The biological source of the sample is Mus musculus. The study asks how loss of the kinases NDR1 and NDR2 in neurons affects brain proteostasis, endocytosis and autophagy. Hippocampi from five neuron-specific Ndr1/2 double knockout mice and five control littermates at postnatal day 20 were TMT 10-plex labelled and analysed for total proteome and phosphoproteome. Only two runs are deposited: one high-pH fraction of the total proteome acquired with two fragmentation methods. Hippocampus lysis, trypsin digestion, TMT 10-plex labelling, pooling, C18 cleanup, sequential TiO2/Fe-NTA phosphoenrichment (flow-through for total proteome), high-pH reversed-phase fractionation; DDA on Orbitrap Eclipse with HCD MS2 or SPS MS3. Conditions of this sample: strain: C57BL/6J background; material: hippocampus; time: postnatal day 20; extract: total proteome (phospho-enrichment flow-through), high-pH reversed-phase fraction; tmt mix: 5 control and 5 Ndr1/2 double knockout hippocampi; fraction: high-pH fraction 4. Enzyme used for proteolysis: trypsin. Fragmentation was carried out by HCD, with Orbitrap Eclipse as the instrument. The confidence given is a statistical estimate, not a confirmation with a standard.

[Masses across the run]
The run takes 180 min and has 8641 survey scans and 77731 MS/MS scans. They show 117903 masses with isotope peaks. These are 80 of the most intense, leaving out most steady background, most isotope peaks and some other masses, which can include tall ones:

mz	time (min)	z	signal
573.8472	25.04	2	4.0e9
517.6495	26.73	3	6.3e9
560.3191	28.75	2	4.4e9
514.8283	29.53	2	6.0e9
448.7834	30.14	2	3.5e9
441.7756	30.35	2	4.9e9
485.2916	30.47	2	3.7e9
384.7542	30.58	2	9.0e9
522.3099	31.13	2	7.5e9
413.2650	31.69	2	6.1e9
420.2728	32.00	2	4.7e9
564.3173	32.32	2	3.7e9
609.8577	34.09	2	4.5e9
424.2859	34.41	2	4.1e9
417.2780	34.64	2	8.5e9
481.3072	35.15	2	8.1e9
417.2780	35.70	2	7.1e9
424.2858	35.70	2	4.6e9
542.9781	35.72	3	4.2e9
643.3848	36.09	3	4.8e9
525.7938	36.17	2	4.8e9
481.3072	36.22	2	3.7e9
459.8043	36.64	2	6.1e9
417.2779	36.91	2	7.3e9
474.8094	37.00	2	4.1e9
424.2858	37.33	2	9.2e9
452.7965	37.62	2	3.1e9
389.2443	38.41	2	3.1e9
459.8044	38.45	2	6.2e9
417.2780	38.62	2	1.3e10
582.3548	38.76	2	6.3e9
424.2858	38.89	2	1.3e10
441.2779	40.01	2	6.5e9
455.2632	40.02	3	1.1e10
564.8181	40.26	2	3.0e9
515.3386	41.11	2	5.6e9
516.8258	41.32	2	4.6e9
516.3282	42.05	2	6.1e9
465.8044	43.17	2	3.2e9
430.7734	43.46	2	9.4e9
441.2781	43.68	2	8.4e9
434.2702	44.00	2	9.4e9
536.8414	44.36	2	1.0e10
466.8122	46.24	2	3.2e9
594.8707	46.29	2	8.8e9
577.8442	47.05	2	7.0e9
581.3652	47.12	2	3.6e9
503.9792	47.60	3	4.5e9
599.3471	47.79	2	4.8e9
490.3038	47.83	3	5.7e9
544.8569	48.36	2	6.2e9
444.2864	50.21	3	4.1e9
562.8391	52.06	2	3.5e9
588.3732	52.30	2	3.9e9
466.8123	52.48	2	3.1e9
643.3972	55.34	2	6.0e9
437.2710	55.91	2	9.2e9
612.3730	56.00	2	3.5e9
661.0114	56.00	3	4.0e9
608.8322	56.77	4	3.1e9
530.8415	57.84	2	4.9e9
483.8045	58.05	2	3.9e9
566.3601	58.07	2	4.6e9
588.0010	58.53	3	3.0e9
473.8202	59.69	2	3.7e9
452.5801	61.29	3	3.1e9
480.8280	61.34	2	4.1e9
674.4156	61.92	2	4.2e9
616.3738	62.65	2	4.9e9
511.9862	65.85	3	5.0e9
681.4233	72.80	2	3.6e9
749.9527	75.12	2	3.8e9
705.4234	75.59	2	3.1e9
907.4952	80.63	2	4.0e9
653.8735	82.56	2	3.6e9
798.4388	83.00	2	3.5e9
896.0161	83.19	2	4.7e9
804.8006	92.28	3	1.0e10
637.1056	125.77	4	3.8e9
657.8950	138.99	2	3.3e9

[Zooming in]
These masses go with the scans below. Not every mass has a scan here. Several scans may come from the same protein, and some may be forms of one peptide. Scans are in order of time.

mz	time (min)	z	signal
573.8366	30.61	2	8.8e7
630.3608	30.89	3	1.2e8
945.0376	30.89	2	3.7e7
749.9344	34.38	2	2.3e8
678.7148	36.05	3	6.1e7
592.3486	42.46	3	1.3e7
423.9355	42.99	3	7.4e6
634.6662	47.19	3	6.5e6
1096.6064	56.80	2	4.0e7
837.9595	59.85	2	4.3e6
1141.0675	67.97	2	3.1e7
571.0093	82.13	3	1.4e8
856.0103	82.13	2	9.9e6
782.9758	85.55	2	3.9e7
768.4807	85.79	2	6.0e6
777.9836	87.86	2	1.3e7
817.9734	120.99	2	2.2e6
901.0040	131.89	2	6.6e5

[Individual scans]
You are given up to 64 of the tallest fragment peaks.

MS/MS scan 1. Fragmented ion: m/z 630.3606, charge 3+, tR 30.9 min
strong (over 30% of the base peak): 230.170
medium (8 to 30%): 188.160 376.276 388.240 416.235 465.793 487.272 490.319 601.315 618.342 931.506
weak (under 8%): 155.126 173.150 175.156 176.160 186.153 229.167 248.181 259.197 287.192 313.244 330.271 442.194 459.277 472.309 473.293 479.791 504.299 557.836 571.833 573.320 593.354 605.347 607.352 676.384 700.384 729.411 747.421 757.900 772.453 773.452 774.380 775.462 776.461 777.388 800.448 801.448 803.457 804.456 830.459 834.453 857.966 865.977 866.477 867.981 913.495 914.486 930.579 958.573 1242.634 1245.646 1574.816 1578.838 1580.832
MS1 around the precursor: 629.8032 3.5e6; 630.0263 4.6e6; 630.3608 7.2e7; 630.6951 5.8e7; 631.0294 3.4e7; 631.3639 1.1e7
Putative peptide: [TMT6plex]-GEANK[TMT6plex]PSAADNK[TMT6plex] (firm, 99%)
From: Microtubule-associated protein 6 (Map6, Q7TSJ2)
Explained peaks: 376.276 = y1 +K[TMT6plex], 490.319 = y2 +N, 605.347 = y3 +D, 676.384 = y4 +A, 747.421 = y5 +A, 834.453 = y6 +S, 931.506 = y7 +P, 287.192 = b1 +[TMT6plex]-G, 416.235 = b2 +E, 487.272 = b3 +A, 601.315 = b4 +N, 958.573 = b5 +K[TMT6plex], 479.791 = b5++, 571.833 = b7++ +PS, 607.352 = b8++ +A, 700.384 = b10++ +AD, 472.309 = y2-H2O, 473.293 = y2-NH3, 729.411 = y5-H2O, 913.495 = y7-H2O, 914.486 = y7-NH3, 259.197 = a1, 388.240 = a2, 459.277 = a3, 573.320 = a4, 930.579 = a5, 442.194 = PSAAD internal, 230.170 = cleaved tag

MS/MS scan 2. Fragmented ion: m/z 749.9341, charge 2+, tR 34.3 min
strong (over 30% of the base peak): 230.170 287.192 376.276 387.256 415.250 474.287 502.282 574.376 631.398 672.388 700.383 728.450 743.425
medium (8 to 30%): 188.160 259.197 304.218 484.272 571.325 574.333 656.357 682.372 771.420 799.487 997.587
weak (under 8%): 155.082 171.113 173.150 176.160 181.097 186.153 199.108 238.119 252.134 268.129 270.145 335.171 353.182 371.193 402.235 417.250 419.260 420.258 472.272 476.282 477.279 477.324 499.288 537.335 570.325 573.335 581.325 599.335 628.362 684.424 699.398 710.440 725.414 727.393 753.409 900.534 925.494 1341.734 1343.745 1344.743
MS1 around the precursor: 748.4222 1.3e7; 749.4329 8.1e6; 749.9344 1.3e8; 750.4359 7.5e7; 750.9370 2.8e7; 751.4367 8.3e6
Putative peptide: [TMT6plex]-GQSPTAPGPTK[TMT6plex] (firm, 99%)
From: Microtubule-associated protein 6 (Map6, Q7TSJ2)
Explained peaks: 376.276 = y1 +K[TMT6plex], 477.324 = y2 +T, 574.376 = y3 +P, 631.398 = y4 +G, 728.450 = y5 +P, 799.487 = y6 +A, 900.534 = y7 +T, 997.587 = y8 +P, 287.192 = b1 +[TMT6plex]-G, 415.250 = b2 +Q, 502.282 = b3 +S, 599.335 = b4 +P, 700.383 = b5 +T, 771.420 = b6 +A, 925.494 = b8 +PG, 710.440 = y5-H2O, 484.272 = b3-H2O, 581.325 = b4-H2O, 682.372 = b5-H2O, 753.409 = b6-H2O, 259.197 = a1, 387.256 = a2, 474.287 = a3, 672.388 = a5, 743.425 = a6, 155.082 = PG internal, 171.113 = PT-CO internal, 181.097 = PT-H2O internal, 199.108 = PT internal, 252.134 = PGP internal, 270.145 = PTA internal, 353.182 = PGPT internal, 230.170 = cleaved tag

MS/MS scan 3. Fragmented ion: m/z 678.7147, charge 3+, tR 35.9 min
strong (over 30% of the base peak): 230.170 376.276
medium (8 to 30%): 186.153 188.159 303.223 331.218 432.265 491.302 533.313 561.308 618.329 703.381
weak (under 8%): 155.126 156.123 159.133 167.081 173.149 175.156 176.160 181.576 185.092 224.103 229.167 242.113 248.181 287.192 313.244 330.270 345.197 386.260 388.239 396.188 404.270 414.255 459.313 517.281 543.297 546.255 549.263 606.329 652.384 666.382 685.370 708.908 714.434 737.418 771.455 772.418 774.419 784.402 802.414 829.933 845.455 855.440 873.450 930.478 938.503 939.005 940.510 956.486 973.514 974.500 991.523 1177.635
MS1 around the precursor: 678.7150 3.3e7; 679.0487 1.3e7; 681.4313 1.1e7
Putative peptide: [TMT6plex]-TTEGPSATK[TMT6plex]PDDK[TMT6plex] (firm, 99%)
From: Microtubule-associated protein 6 (Map6, Q7TSJ2)
Explained peaks: 376.276 = y1 +K[TMT6plex], 491.302 = y2 +D, 606.329 = y3 +D, 703.381 = y4 +P, 708.908 = y9++, 737.418 = y10++ +G, 331.218 = b1 +[TMT6plex]-T, 432.265 = b2 +T, 561.308 = b3 +E, 618.329 = b4 +G, 802.414 = b6 +PS, 873.450 = b7 +A, 974.500 = b8 +T, 666.382 = b9++ +K[TMT6plex], 772.418 = b11++ +PD, 829.933 = b12++ +D, 685.370 = y4-H2O, 414.255 = b2-H2O, 543.297 = b3-H2O, 784.402 = b6-H2O, 855.440 = b7-H2O, 956.486 = b8-H2O, 303.223 = a1, 404.270 = a2, 533.313 = a3, 774.419 = a6, 845.455 = a7, 167.081 = PS-H2O internal, 185.092 = PS internal, 224.103 = GPS-H2O internal, 242.113 = GPS internal, 459.313 = TK[TMT6plex] internal, 714.434 = PSATK[TMT6plex] internal, 230.170 = cleaved tag

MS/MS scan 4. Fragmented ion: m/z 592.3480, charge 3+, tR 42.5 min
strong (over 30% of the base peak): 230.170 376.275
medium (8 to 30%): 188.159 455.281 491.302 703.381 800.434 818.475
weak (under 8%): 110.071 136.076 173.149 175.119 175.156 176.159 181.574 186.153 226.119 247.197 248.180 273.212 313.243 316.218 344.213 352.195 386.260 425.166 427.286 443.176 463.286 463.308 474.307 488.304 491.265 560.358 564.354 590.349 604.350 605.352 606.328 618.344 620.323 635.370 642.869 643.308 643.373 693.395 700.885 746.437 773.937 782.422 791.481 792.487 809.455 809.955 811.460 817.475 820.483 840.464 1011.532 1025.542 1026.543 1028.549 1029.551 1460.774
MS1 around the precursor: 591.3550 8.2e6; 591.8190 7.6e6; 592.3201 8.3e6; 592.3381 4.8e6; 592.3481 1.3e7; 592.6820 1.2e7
Putative peptide: [TMT6plex]-PQYK[TMT6plex]PPDDK[TMT6plex] (firm, 99%)
From: Microtubule-associated protein 6 (Map6, Q7TSJ2)
Explained peaks: 376.275 = y1 +K[TMT6plex], 491.302 = y2 +D, 606.328 = y3 +D, 703.381 = y4 +P, 352.195 = y4++, 800.434 = y5 +P, 455.281 = b2 +[TMT6plex]-PQ, 618.344 = b3 +Y, 488.304 = b4++ +K[TMT6plex], 642.869 = b7++ +PPD, 782.422 = y5-H2O, 427.286 = a2, 590.349 = a3, 425.166 = PPDD internal, 746.437 = QYK[TMT6plex]P internal, 136.076 = imm Y, 230.170 = cleaved tag, 643.373 = b7++ M+1

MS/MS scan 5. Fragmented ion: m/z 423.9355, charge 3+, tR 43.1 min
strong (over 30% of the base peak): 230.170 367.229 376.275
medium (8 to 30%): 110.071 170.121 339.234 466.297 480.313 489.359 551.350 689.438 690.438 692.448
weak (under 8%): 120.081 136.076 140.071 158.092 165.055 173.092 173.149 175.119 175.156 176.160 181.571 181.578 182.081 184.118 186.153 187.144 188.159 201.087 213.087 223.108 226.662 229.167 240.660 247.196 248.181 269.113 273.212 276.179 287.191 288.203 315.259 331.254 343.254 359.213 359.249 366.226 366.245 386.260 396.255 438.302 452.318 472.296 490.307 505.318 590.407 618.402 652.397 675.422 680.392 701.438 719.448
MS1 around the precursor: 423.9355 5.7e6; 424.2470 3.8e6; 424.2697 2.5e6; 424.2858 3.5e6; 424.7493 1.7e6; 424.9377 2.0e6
Putative peptide: [TMT6plex]-HLAETLK[TMT6plex] (good, 90%)
From: Prospero homeobox protein 1 (Prox1, P48437)
Explained peaks: 376.275 = y1 +K[TMT6plex], 489.359 = y2 +L, 590.407 = y3 +T, 719.448 = y4 +E, 367.229 = b1 +[TMT6plex]-H, 184.118 = b1++, 480.313 = b2 +L, 240.660 = b2++, 551.350 = b3 +A, 276.179 = b3++, 680.392 = b4 +E, 359.249 = y1-NH3, 287.191 = y3-NH3++, 701.438 = y4-H2O, 339.234 = a1, 452.318 = a2, 652.397 = a4, 173.092 = AE-CO internal, 201.087 = AE internal, 110.071 = imm H, 230.170 = cleaved tag

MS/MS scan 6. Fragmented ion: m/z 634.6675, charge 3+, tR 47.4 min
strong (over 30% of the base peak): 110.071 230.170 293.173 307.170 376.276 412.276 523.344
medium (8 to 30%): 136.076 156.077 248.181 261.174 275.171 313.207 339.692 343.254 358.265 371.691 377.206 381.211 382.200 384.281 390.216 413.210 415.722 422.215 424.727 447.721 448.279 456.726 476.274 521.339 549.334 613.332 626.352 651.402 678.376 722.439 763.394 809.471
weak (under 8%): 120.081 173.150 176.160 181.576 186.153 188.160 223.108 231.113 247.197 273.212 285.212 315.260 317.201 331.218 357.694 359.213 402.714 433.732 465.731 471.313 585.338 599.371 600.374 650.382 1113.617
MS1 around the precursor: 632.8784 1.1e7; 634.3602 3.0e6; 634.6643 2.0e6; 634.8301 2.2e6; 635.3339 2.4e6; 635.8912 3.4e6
Putative peptide: [TMT6plex]-M[Oxidation]VHETSYSAQFK[TMT6plex] (firm, 99%)
From: Microtubule-associated protein 6 (Map6, Q7TSJ2)
Explained peaks: 376.276 = y1 +K[TMT6plex], 523.344 = y2 +F, 651.402 = y3 +Q, 722.439 = y4 +A, 809.471 = y5 +S, 763.394 = y11++, 377.206 = b1 +[TMT6plex]-M[Oxidation], 476.274 = b2 +V, 613.332 = b3 +H, 307.170 = b3++, 371.691 = b4++ +E, 422.215 = b5++ +T, 465.731 = b6++ +S, 358.265 = y1-H2O, 412.276 = b2-CH4SO, 549.334 = b3-CH4SO, 678.376 = b4-CH4SO, 413.210 = b5-H2O++, 456.726 = b6-H2O++, 448.279 = a2, 585.338 = a3, 110.071 = imm H, 120.081 = imm F, 136.076 = imm Y, 230.170 = cleaved tag

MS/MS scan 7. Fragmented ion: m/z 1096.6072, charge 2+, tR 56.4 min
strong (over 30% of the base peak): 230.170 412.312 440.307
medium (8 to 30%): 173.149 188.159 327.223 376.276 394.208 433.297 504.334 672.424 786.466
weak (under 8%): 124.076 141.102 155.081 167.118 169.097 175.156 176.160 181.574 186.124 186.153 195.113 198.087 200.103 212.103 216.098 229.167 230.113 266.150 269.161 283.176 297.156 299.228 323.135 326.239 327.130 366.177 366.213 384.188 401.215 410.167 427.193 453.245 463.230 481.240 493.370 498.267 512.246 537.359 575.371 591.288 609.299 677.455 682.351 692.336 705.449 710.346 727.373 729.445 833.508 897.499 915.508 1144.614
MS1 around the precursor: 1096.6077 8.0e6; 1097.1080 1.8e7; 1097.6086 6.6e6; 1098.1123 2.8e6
Putative peptide: [TMT6plex]-PLPPAQSQTQEGGPAAGK[TMT6plex] (firm, 99%)
From: Microtubule-associated protein 6 (Map6, Q7TSJ2)
Explained peaks: 376.276 = y1 +K[TMT6plex], 433.297 = y2 +G, 504.334 = y3 +A, 575.371 = y4 +A, 672.424 = y5 +P, 729.445 = y6 +G, 786.466 = y7 +G, 915.508 = y8 +E, 1144.614 = y10 +TQ, 327.223 = b1 +[TMT6plex]-P, 440.307 = b2 +L, 537.359 = b3 +P, 705.449 = b5 +PA, 833.508 = b6 +Q, 897.499 = y8-H2O, 299.228 = a1, 412.312 = a2, 677.455 = a5, 200.103 = AAG internal, 212.103 = GGP internal, 266.150 = PPA internal, 297.156 = PAQ internal, 384.188 = PAQS internal, 394.208 = PPAQ internal, 481.240 = PPAQS internal, 512.246 = PAQSQ internal, 609.299 = PPAQSQ internal, 230.170 = cleaved tag

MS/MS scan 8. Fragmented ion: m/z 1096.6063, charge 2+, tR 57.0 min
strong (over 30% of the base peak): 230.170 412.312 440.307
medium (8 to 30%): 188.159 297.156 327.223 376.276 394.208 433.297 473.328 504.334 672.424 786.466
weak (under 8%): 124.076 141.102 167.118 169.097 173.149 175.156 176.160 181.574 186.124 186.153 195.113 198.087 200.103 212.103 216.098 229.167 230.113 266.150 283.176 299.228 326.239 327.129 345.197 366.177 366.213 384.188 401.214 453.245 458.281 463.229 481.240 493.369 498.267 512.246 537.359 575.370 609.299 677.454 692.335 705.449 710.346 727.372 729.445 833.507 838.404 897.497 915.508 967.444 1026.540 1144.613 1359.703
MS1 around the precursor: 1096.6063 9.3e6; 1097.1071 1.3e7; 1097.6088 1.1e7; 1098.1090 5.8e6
The same precursor as scan 7. Recurring here: scan 7's y2, y3, y4, y5, y6, y7, y8 and y10.
Putative peptide: [TMT6plex]-PLPPAQSQTQEGGPAAGK[TMT6plex] (firm, 99%)
From: Microtubule-associated protein 6 (Map6, Q7TSJ2)
Explained peaks: 376.276 = y1 +K[TMT6plex], 433.297 = y2 +G, 504.334 = y3 +A, 575.370 = y4 +A, 672.424 = y5 +P, 729.445 = y6 +G, 786.466 = y7 +G, 915.508 = y8 +E, 1144.613 = y10 +TQ, 1359.703 = y12 +SQ, 327.223 = b1 +[TMT6plex]-P, 440.307 = b2 +L, 537.359 = b3 +P, 705.449 = b5 +PA, 833.507 = b6 +Q, 897.497 = y8-H2O, 1026.540 = y9-NH3, 299.228 = a1, 412.312 = a2, 677.454 = a5, 141.102 = PA-CO internal, 167.118 = PP-CO internal, 169.097 = PA internal, 195.113 = PP internal, 198.087 = QS-H2O internal, 200.103 = AQ internal, 212.103 = GGP internal, 216.098 = QS internal, 230.113 = QT internal, 266.150 = PPA internal, 297.156 = PAQ internal, 384.188 = PAQS internal, 394.208 = PPAQ internal, 481.240 = PPAQS internal, 512.246 = PAQSQ internal, 609.299 = PPAQSQ internal, 230.170 = cleaved tag

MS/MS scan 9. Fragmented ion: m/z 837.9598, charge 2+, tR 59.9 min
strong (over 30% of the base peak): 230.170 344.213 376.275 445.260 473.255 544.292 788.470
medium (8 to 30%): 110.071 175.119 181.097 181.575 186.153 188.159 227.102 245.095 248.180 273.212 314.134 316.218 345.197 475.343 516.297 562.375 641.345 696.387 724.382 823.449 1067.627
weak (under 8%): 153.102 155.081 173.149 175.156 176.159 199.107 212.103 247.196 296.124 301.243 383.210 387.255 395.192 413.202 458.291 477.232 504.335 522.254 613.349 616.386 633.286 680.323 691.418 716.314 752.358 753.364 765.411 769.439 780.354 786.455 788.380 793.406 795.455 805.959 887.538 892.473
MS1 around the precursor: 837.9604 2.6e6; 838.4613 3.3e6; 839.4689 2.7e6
Putative peptide: [TMT6plex]-NEAPM[Oxidation]VPESVK[TMT6plex] (firm, 99%)
From: Microtubule-associated protein 6 (Map6, Q7TSJ2)
Explained peaks: 376.275 = y1 +K[TMT6plex], 475.343 = y2 +V, 562.375 = y3 +S, 691.418 = y4 +E, 788.470 = y5 +P, 887.538 = y6 +V, 344.213 = b1 +[TMT6plex]-N, 473.255 = b2 +E, 544.292 = b3 +A, 641.345 = b4 +P, 788.380 = b5 +M[Oxidation], 1067.627 = y8-CH4SO, 724.382 = b5-CH4SO, 823.449 = b6-CH4SO, 316.218 = a1, 445.260 = a2, 516.297 = a3, 613.349 = a4, 805.959 = precursor-CH4SO++, 199.107 = PE-CO internal, 227.102 = PE internal, 245.095 = PM[Oxidation] internal, 296.124 = PES-H2O internal, 314.134 = PES internal, 413.202 = VPES internal, 230.170 = cleaved tag

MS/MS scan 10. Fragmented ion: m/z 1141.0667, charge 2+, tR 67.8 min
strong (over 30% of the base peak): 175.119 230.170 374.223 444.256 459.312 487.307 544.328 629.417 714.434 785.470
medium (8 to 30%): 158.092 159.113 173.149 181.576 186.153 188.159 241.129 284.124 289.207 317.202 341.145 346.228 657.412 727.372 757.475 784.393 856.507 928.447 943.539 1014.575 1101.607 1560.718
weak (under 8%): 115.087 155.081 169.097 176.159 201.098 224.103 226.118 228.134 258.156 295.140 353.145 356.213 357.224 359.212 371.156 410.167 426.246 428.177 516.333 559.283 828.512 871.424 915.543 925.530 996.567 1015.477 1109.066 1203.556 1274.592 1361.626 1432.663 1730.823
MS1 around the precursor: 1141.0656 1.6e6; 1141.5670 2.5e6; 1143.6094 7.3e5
Putative peptide: [TMT6plex]-SGLGLGAASASTSGSGPADSVM[Oxidation]R (firm, 99%)
From: Microtubule-associated protein 6 (Map6, Q7TSJ2)
Explained peaks: 175.119 = y1 +R, 317.202 = b1 +[TMT6plex]-S, 374.223 = b2 +G, 487.307 = b3 +L, 544.328 = b4 +G, 657.412 = b5 +L, 714.434 = b6 +G, 785.470 = b7 +A, 856.507 = b8 +A, 943.539 = b9 +S, 1014.575 = b10 +A, 1101.607 = b11 +S, 158.092 = y1-NH3, 258.156 = y2-CH4SO, 357.224 = y3-CH4SO, 444.256 = y4-CH4SO, 559.283 = y5-CH4SO, 727.372 = y7-CH4SO, 784.393 = y8-CH4SO, 871.424 = y9-CH4SO, 928.447 = y10-CH4SO, 1015.477 = y11-CH4SO, 1203.556 = y13-CH4SO, 1274.592 = y14-CH4SO, 1361.626 = y15-CH4SO, 1432.663 = y16-CH4SO, 1560.718 = y18-CH4SO, 1730.823 = y20-CH4SO, 356.213 = b2-H2O, 925.530 = b9-H2O, 996.567 = b10-H2O, 289.207 = a1, 346.228 = a2, 459.312 = a3, 516.333 = a4, 629.417 = a5, 757.475 = a7, 828.512 = a8, 915.543 = a9, 1109.066 = precursor-CH4SO++, 155.081 = GP internal, 169.097 = PA internal, 226.118 = GPA internal, 228.134 = GLG internal, 284.124 = PAD internal, 341.145 = GPAD internal, 371.156 = PADS internal, 230.170 = cleaved tag

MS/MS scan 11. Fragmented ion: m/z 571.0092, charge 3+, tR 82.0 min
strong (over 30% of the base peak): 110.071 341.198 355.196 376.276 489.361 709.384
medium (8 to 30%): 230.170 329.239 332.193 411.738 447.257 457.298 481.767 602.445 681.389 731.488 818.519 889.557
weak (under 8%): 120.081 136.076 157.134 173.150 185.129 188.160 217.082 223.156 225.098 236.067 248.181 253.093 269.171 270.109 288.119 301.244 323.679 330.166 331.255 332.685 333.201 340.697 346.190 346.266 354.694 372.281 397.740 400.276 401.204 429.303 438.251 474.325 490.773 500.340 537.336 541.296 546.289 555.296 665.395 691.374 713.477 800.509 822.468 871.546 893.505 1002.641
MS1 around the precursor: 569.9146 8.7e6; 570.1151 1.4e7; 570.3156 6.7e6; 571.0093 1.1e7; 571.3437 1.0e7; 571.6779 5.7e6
Putative peptide: [TMT6plex]-VQDHIASELLK[TMT6plex] (firm, 99%)
From: Microtubule-associated protein 6 (Map6, Q7TSJ2)
Explained peaks: 376.276 = y1 +K[TMT6plex], 489.361 = y2 +L, 602.445 = y3 +L, 731.488 = y4 +E, 818.519 = y5 +S, 889.557 = y6 +A, 1002.641 = y7 +I, 329.239 = b1 +[TMT6plex]-V, 457.298 = b2 +Q, 709.384 = b4 +DH, 355.196 = b4++, 822.468 = b5 +I, 411.738 = b5++, 893.505 = b6 +A, 447.257 = b6++, 490.773 = b7++ +S, 555.296 = b8++ +E, 713.477 = y4-H2O, 800.509 = y5-H2O, 871.546 = y6-H2O, 691.374 = b4-H2O, 346.190 = b4-H2O++, 438.251 = b6-H2O++, 481.767 = b7-H2O++, 546.289 = b8-H2O++, 301.244 = a1, 429.303 = a2, 681.389 = a4, 157.134 = IA-CO internal, 185.129 = IA internal, 217.082 = SE internal, 225.098 = DH-CO internal, 253.093 = DH internal, 270.109 = ASE-H2O internal, 288.119 = ASE internal, 330.166 = SEL internal, 401.204 = IASE internal, 110.071 = imm H, 230.170 = cleaved tag

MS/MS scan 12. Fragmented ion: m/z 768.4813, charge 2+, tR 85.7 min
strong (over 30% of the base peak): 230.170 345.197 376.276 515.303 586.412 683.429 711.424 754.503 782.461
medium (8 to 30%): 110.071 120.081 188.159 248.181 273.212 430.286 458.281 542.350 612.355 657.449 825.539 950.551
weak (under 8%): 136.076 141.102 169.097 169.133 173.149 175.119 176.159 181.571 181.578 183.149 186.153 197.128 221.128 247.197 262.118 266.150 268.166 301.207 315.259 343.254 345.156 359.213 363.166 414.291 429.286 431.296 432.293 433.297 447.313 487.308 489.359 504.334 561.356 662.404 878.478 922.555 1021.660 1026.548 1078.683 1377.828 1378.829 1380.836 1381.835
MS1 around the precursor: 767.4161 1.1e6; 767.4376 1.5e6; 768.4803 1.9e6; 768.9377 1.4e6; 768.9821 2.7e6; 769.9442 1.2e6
Putative peptide: [TMT6plex]-DLGPVAPAPIK[TMT6plex] (firm, 99%)
From: Microtubule-associated protein 6 (Map6, Q7TSJ2)
Explained peaks: 376.276 = y1 +K[TMT6plex], 489.359 = y2 +I, 586.412 = y3 +P, 657.449 = y4 +A, 754.503 = y5 +P, 825.539 = y6 +A, 1021.660 = y8 +PV, 1078.683 = y9 +G, 345.197 = b1 +[TMT6plex]-D, 458.281 = b2 +L, 515.303 = b3 +G, 612.355 = b4 +P, 711.424 = b5 +V, 782.461 = b6 +A, 950.551 = b8 +PA, 430.286 = a2, 487.308 = a3, 683.429 = a5, 922.555 = a8, 141.102 = AP-CO internal, 169.097 = AP internal, 169.133 = PV-CO internal, 197.128 = PV internal, 266.150 = PAP internal, 268.166 = LGP internal, 230.170 = cleaved tag

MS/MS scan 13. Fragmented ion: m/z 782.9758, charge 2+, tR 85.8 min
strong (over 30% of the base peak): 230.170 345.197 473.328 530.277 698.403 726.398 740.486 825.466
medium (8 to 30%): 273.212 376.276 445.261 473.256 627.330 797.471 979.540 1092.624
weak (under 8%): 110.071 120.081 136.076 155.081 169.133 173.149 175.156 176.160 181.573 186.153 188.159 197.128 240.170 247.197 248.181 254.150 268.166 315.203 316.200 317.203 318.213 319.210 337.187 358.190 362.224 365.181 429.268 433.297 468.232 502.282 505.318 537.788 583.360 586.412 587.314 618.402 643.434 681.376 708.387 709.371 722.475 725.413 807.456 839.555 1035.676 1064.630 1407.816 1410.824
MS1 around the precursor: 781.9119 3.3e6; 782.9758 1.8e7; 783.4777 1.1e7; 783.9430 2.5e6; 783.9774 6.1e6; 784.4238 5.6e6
Putative peptide: [TMT6plex]-DQGPVVPGLPK[TMT6plex] (firm, 99%)
From: Microtubule-associated protein 6 (Map6, Q7TSJ2)
Explained peaks: 376.276 = y1 +K[TMT6plex], 473.328 = y2 +P, 586.412 = y3 +L, 643.434 = y4 +G, 740.486 = y5 +P, 839.555 = y6 +V, 1035.676 = y8 +PV, 345.197 = b1 +[TMT6plex]-D, 473.256 = b2 +Q, 530.277 = b3 +G, 627.330 = b4 +P, 726.398 = b5 +V, 825.466 = b6 +V, 979.540 = b8 +PG, 1092.624 = b9 +L, 708.387 = b5-H2O, 709.371 = b5-NH3, 807.456 = b6-H2O, 317.203 = a1, 445.261 = a2, 502.282 = a3, 698.403 = a5, 797.471 = a6, 1064.630 = a9, 155.081 = GP internal, 169.133 = PV-CO internal, 197.128 = PV internal, 254.150 = GPV internal, 268.166 = PGL internal, 230.170 = cleaved tag

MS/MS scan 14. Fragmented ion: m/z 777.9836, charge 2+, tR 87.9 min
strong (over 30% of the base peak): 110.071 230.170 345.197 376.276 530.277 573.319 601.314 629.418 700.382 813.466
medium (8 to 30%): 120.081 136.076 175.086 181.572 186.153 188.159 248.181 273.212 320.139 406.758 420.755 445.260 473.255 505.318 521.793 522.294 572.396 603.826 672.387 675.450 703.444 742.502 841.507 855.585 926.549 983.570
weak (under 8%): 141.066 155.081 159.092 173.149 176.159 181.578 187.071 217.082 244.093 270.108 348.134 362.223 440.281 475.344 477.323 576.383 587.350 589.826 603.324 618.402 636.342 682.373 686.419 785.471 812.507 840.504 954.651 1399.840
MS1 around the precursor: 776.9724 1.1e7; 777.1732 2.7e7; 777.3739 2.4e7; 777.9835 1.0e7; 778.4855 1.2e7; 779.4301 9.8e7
Putative peptide: [TMT6plex]-DQGAVLLGPVK[TMT6plex] (firm, 99%)
From: Microtubule-associated protein 6 (Map6, Q7TSJ2)
Explained peaks: 376.276 = y1 +K[TMT6plex], 475.344 = y2 +V, 572.396 = y3 +P, 629.418 = y4 +G, 742.502 = y5 +L, 855.585 = y6 +L, 954.651 = y7 +V, 345.197 = b1 +[TMT6plex]-D, 473.255 = b2 +Q, 530.277 = b3 +G, 601.314 = b4 +A, 700.382 = b5 +V, 813.466 = b6 +L, 926.549 = b7 +L, 983.570 = b8 +G, 682.373 = b5-H2O, 445.260 = a2, 573.319 = a4, 672.387 = a5, 785.471 = a6, 155.081 = GP internal, 230.170 = cleaved tag

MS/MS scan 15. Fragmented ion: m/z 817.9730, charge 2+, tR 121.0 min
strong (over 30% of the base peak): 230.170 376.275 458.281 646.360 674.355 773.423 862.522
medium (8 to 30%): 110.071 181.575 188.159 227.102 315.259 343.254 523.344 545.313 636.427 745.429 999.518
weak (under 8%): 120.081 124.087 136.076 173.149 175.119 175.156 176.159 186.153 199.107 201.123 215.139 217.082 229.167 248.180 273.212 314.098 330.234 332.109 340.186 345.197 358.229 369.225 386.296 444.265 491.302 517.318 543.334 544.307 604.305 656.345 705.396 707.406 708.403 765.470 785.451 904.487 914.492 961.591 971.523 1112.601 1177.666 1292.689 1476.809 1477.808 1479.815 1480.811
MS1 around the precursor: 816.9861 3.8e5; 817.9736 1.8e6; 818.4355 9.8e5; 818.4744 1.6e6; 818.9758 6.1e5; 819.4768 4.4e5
Putative peptide: [TMT6plex]-LDSEVPEIFK[TMT6plex] (firm, 99%)
From: Prospero homeobox protein 1 (Prox1, P48437)
Explained peaks: 376.275 = y1 +K[TMT6plex], 523.344 = y2 +F, 636.427 = y3 +I, 765.470 = y4 +E, 862.522 = y5 +P, 961.591 = y6 +V, 1177.666 = y8 +SE, 1292.689 = y9 +D, 343.254 = b1 +[TMT6plex]-L, 458.281 = b2 +D, 545.313 = b3 +S, 674.355 = b4 +E, 773.423 = b5 +V, 999.518 = b7 +PE, 1112.601 = b8 +I, 656.345 = b4-H2O, 315.259 = a1, 517.318 = a3, 646.360 = a4, 745.429 = a5, 971.523 = a7, 199.107 = PE-CO internal, 217.082 = SE internal, 227.102 = PE internal, 314.098 = DSE-H2O internal, 332.109 = DSE internal, 340.186 = PEI internal, 120.081 = imm F, 230.170 = cleaved tag

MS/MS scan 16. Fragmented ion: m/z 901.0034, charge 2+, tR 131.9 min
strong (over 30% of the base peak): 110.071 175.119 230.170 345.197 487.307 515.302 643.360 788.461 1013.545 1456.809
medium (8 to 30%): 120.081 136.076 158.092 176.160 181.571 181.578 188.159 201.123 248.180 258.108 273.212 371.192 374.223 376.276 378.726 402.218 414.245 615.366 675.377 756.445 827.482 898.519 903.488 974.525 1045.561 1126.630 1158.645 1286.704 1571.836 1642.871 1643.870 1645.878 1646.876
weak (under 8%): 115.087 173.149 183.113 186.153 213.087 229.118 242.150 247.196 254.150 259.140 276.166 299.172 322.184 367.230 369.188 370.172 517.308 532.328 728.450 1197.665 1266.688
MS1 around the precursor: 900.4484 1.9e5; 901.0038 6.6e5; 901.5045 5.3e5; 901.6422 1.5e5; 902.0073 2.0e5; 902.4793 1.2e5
Putative peptide: [TMT6plex]-DGLQLAADIASLQTR (firm, 99%)
From: Vacuolar ATPase assembly protein VMA22 (Vma22, Q8VE99)
Explained peaks: 175.119 = y1 +R, 276.166 = y2 +T, 517.308 = y4 +LQ, 675.377 = y6 +AS, 788.461 = y7 +I, 903.488 = y8 +D, 974.525 = y9 +A, 1045.561 = y10 +A, 1158.645 = y11 +L, 1286.704 = y12 +Q, 1456.809 = y14 +GL, 345.197 = b1 +[TMT6plex]-D, 402.218 = b2 +G, 515.302 = b3 +L, 643.360 = b4 +Q, 756.445 = b5 +L, 827.482 = b6 +A, 898.519 = b7 +A, 1013.545 = b8 +D, 1126.630 = b9 +I, 1197.665 = b10 +A, 158.092 = y1-NH3, 259.140 = y2-NH3, 1266.688 = b11-H2O, 374.223 = a2, 487.307 = a3, 615.366 = a4, 728.450 = a5, 183.113 = SL-H2O internal, 201.123 = SL internal, 229.118 = DI internal, 242.150 = LQ internal, 258.108 = AAD internal, 299.172 = GLQ internal, 371.192 = LAAD internal, 230.170 = cleaved tag

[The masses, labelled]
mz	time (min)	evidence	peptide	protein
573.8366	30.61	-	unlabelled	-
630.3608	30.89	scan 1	[TMT6plex]-GEANK[TMT6plex]PSAADNK[TMT6plex]	Map6
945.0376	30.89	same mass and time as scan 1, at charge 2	[TMT6plex]-GEANK[TMT6plex]PSAADNK[TMT6plex]	Map6
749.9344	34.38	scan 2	[TMT6plex]-GQSPTAPGPTK[TMT6plex]	Map6
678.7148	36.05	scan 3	[TMT6plex]-TTEGPSATK[TMT6plex]PDDK[TMT6plex]	Map6
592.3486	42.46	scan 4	[TMT6plex]-PQYK[TMT6plex]PPDDK[TMT6plex]	Map6
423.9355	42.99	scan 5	[TMT6plex]-HLAETLK[TMT6plex]	Prox1
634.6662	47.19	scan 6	[TMT6plex]-M[Oxidation]VHETSYSAQFK[TMT6plex]	Map6
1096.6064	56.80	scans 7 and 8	[TMT6plex]-PLPPAQSQTQEGGPAAGK[TMT6plex]	Map6
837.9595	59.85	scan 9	[TMT6plex]-NEAPM[Oxidation]VPESVK[TMT6plex]	Map6
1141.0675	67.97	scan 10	[TMT6plex]-SGLGLGAASASTSGSGPADSVM[Oxidation]R	Map6
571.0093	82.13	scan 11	[TMT6plex]-VQDHIASELLK[TMT6plex]	Map6
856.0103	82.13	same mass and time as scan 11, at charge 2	[TMT6plex]-VQDHIASELLK[TMT6plex]	Map6
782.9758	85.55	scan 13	[TMT6plex]-DQGPVVPGLPK[TMT6plex]	Map6
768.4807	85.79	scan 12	[TMT6plex]-DLGPVAPAPIK[TMT6plex]	Map6
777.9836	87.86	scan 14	[TMT6plex]-DQGAVLLGPVK[TMT6plex]	Map6
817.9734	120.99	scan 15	[TMT6plex]-LDSEVPEIFK[TMT6plex]	Prox1
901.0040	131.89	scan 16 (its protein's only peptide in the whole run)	[TMT6plex]-DGLQLAADIASLQTR	Vma22 (rests on one peptide)

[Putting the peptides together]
- Scans 1, 2, 3, 4, 6, 7, 8, 9, 10, 11, 12, 13 and 14: 12 peptides of Microtubule-associated protein 6 (Map6, Q7TSJ2). These scans cover residues 98-120, 255-272, 450-482, 541-553, 608-618, 630-673 and 751-761 of its 906 residues.
- Scans 5 and 15: 2 peptides of Prospero homeobox protein 1 (Prox1, P48437). These scans cover residues 347-353 and 717-726 of its 737 residues.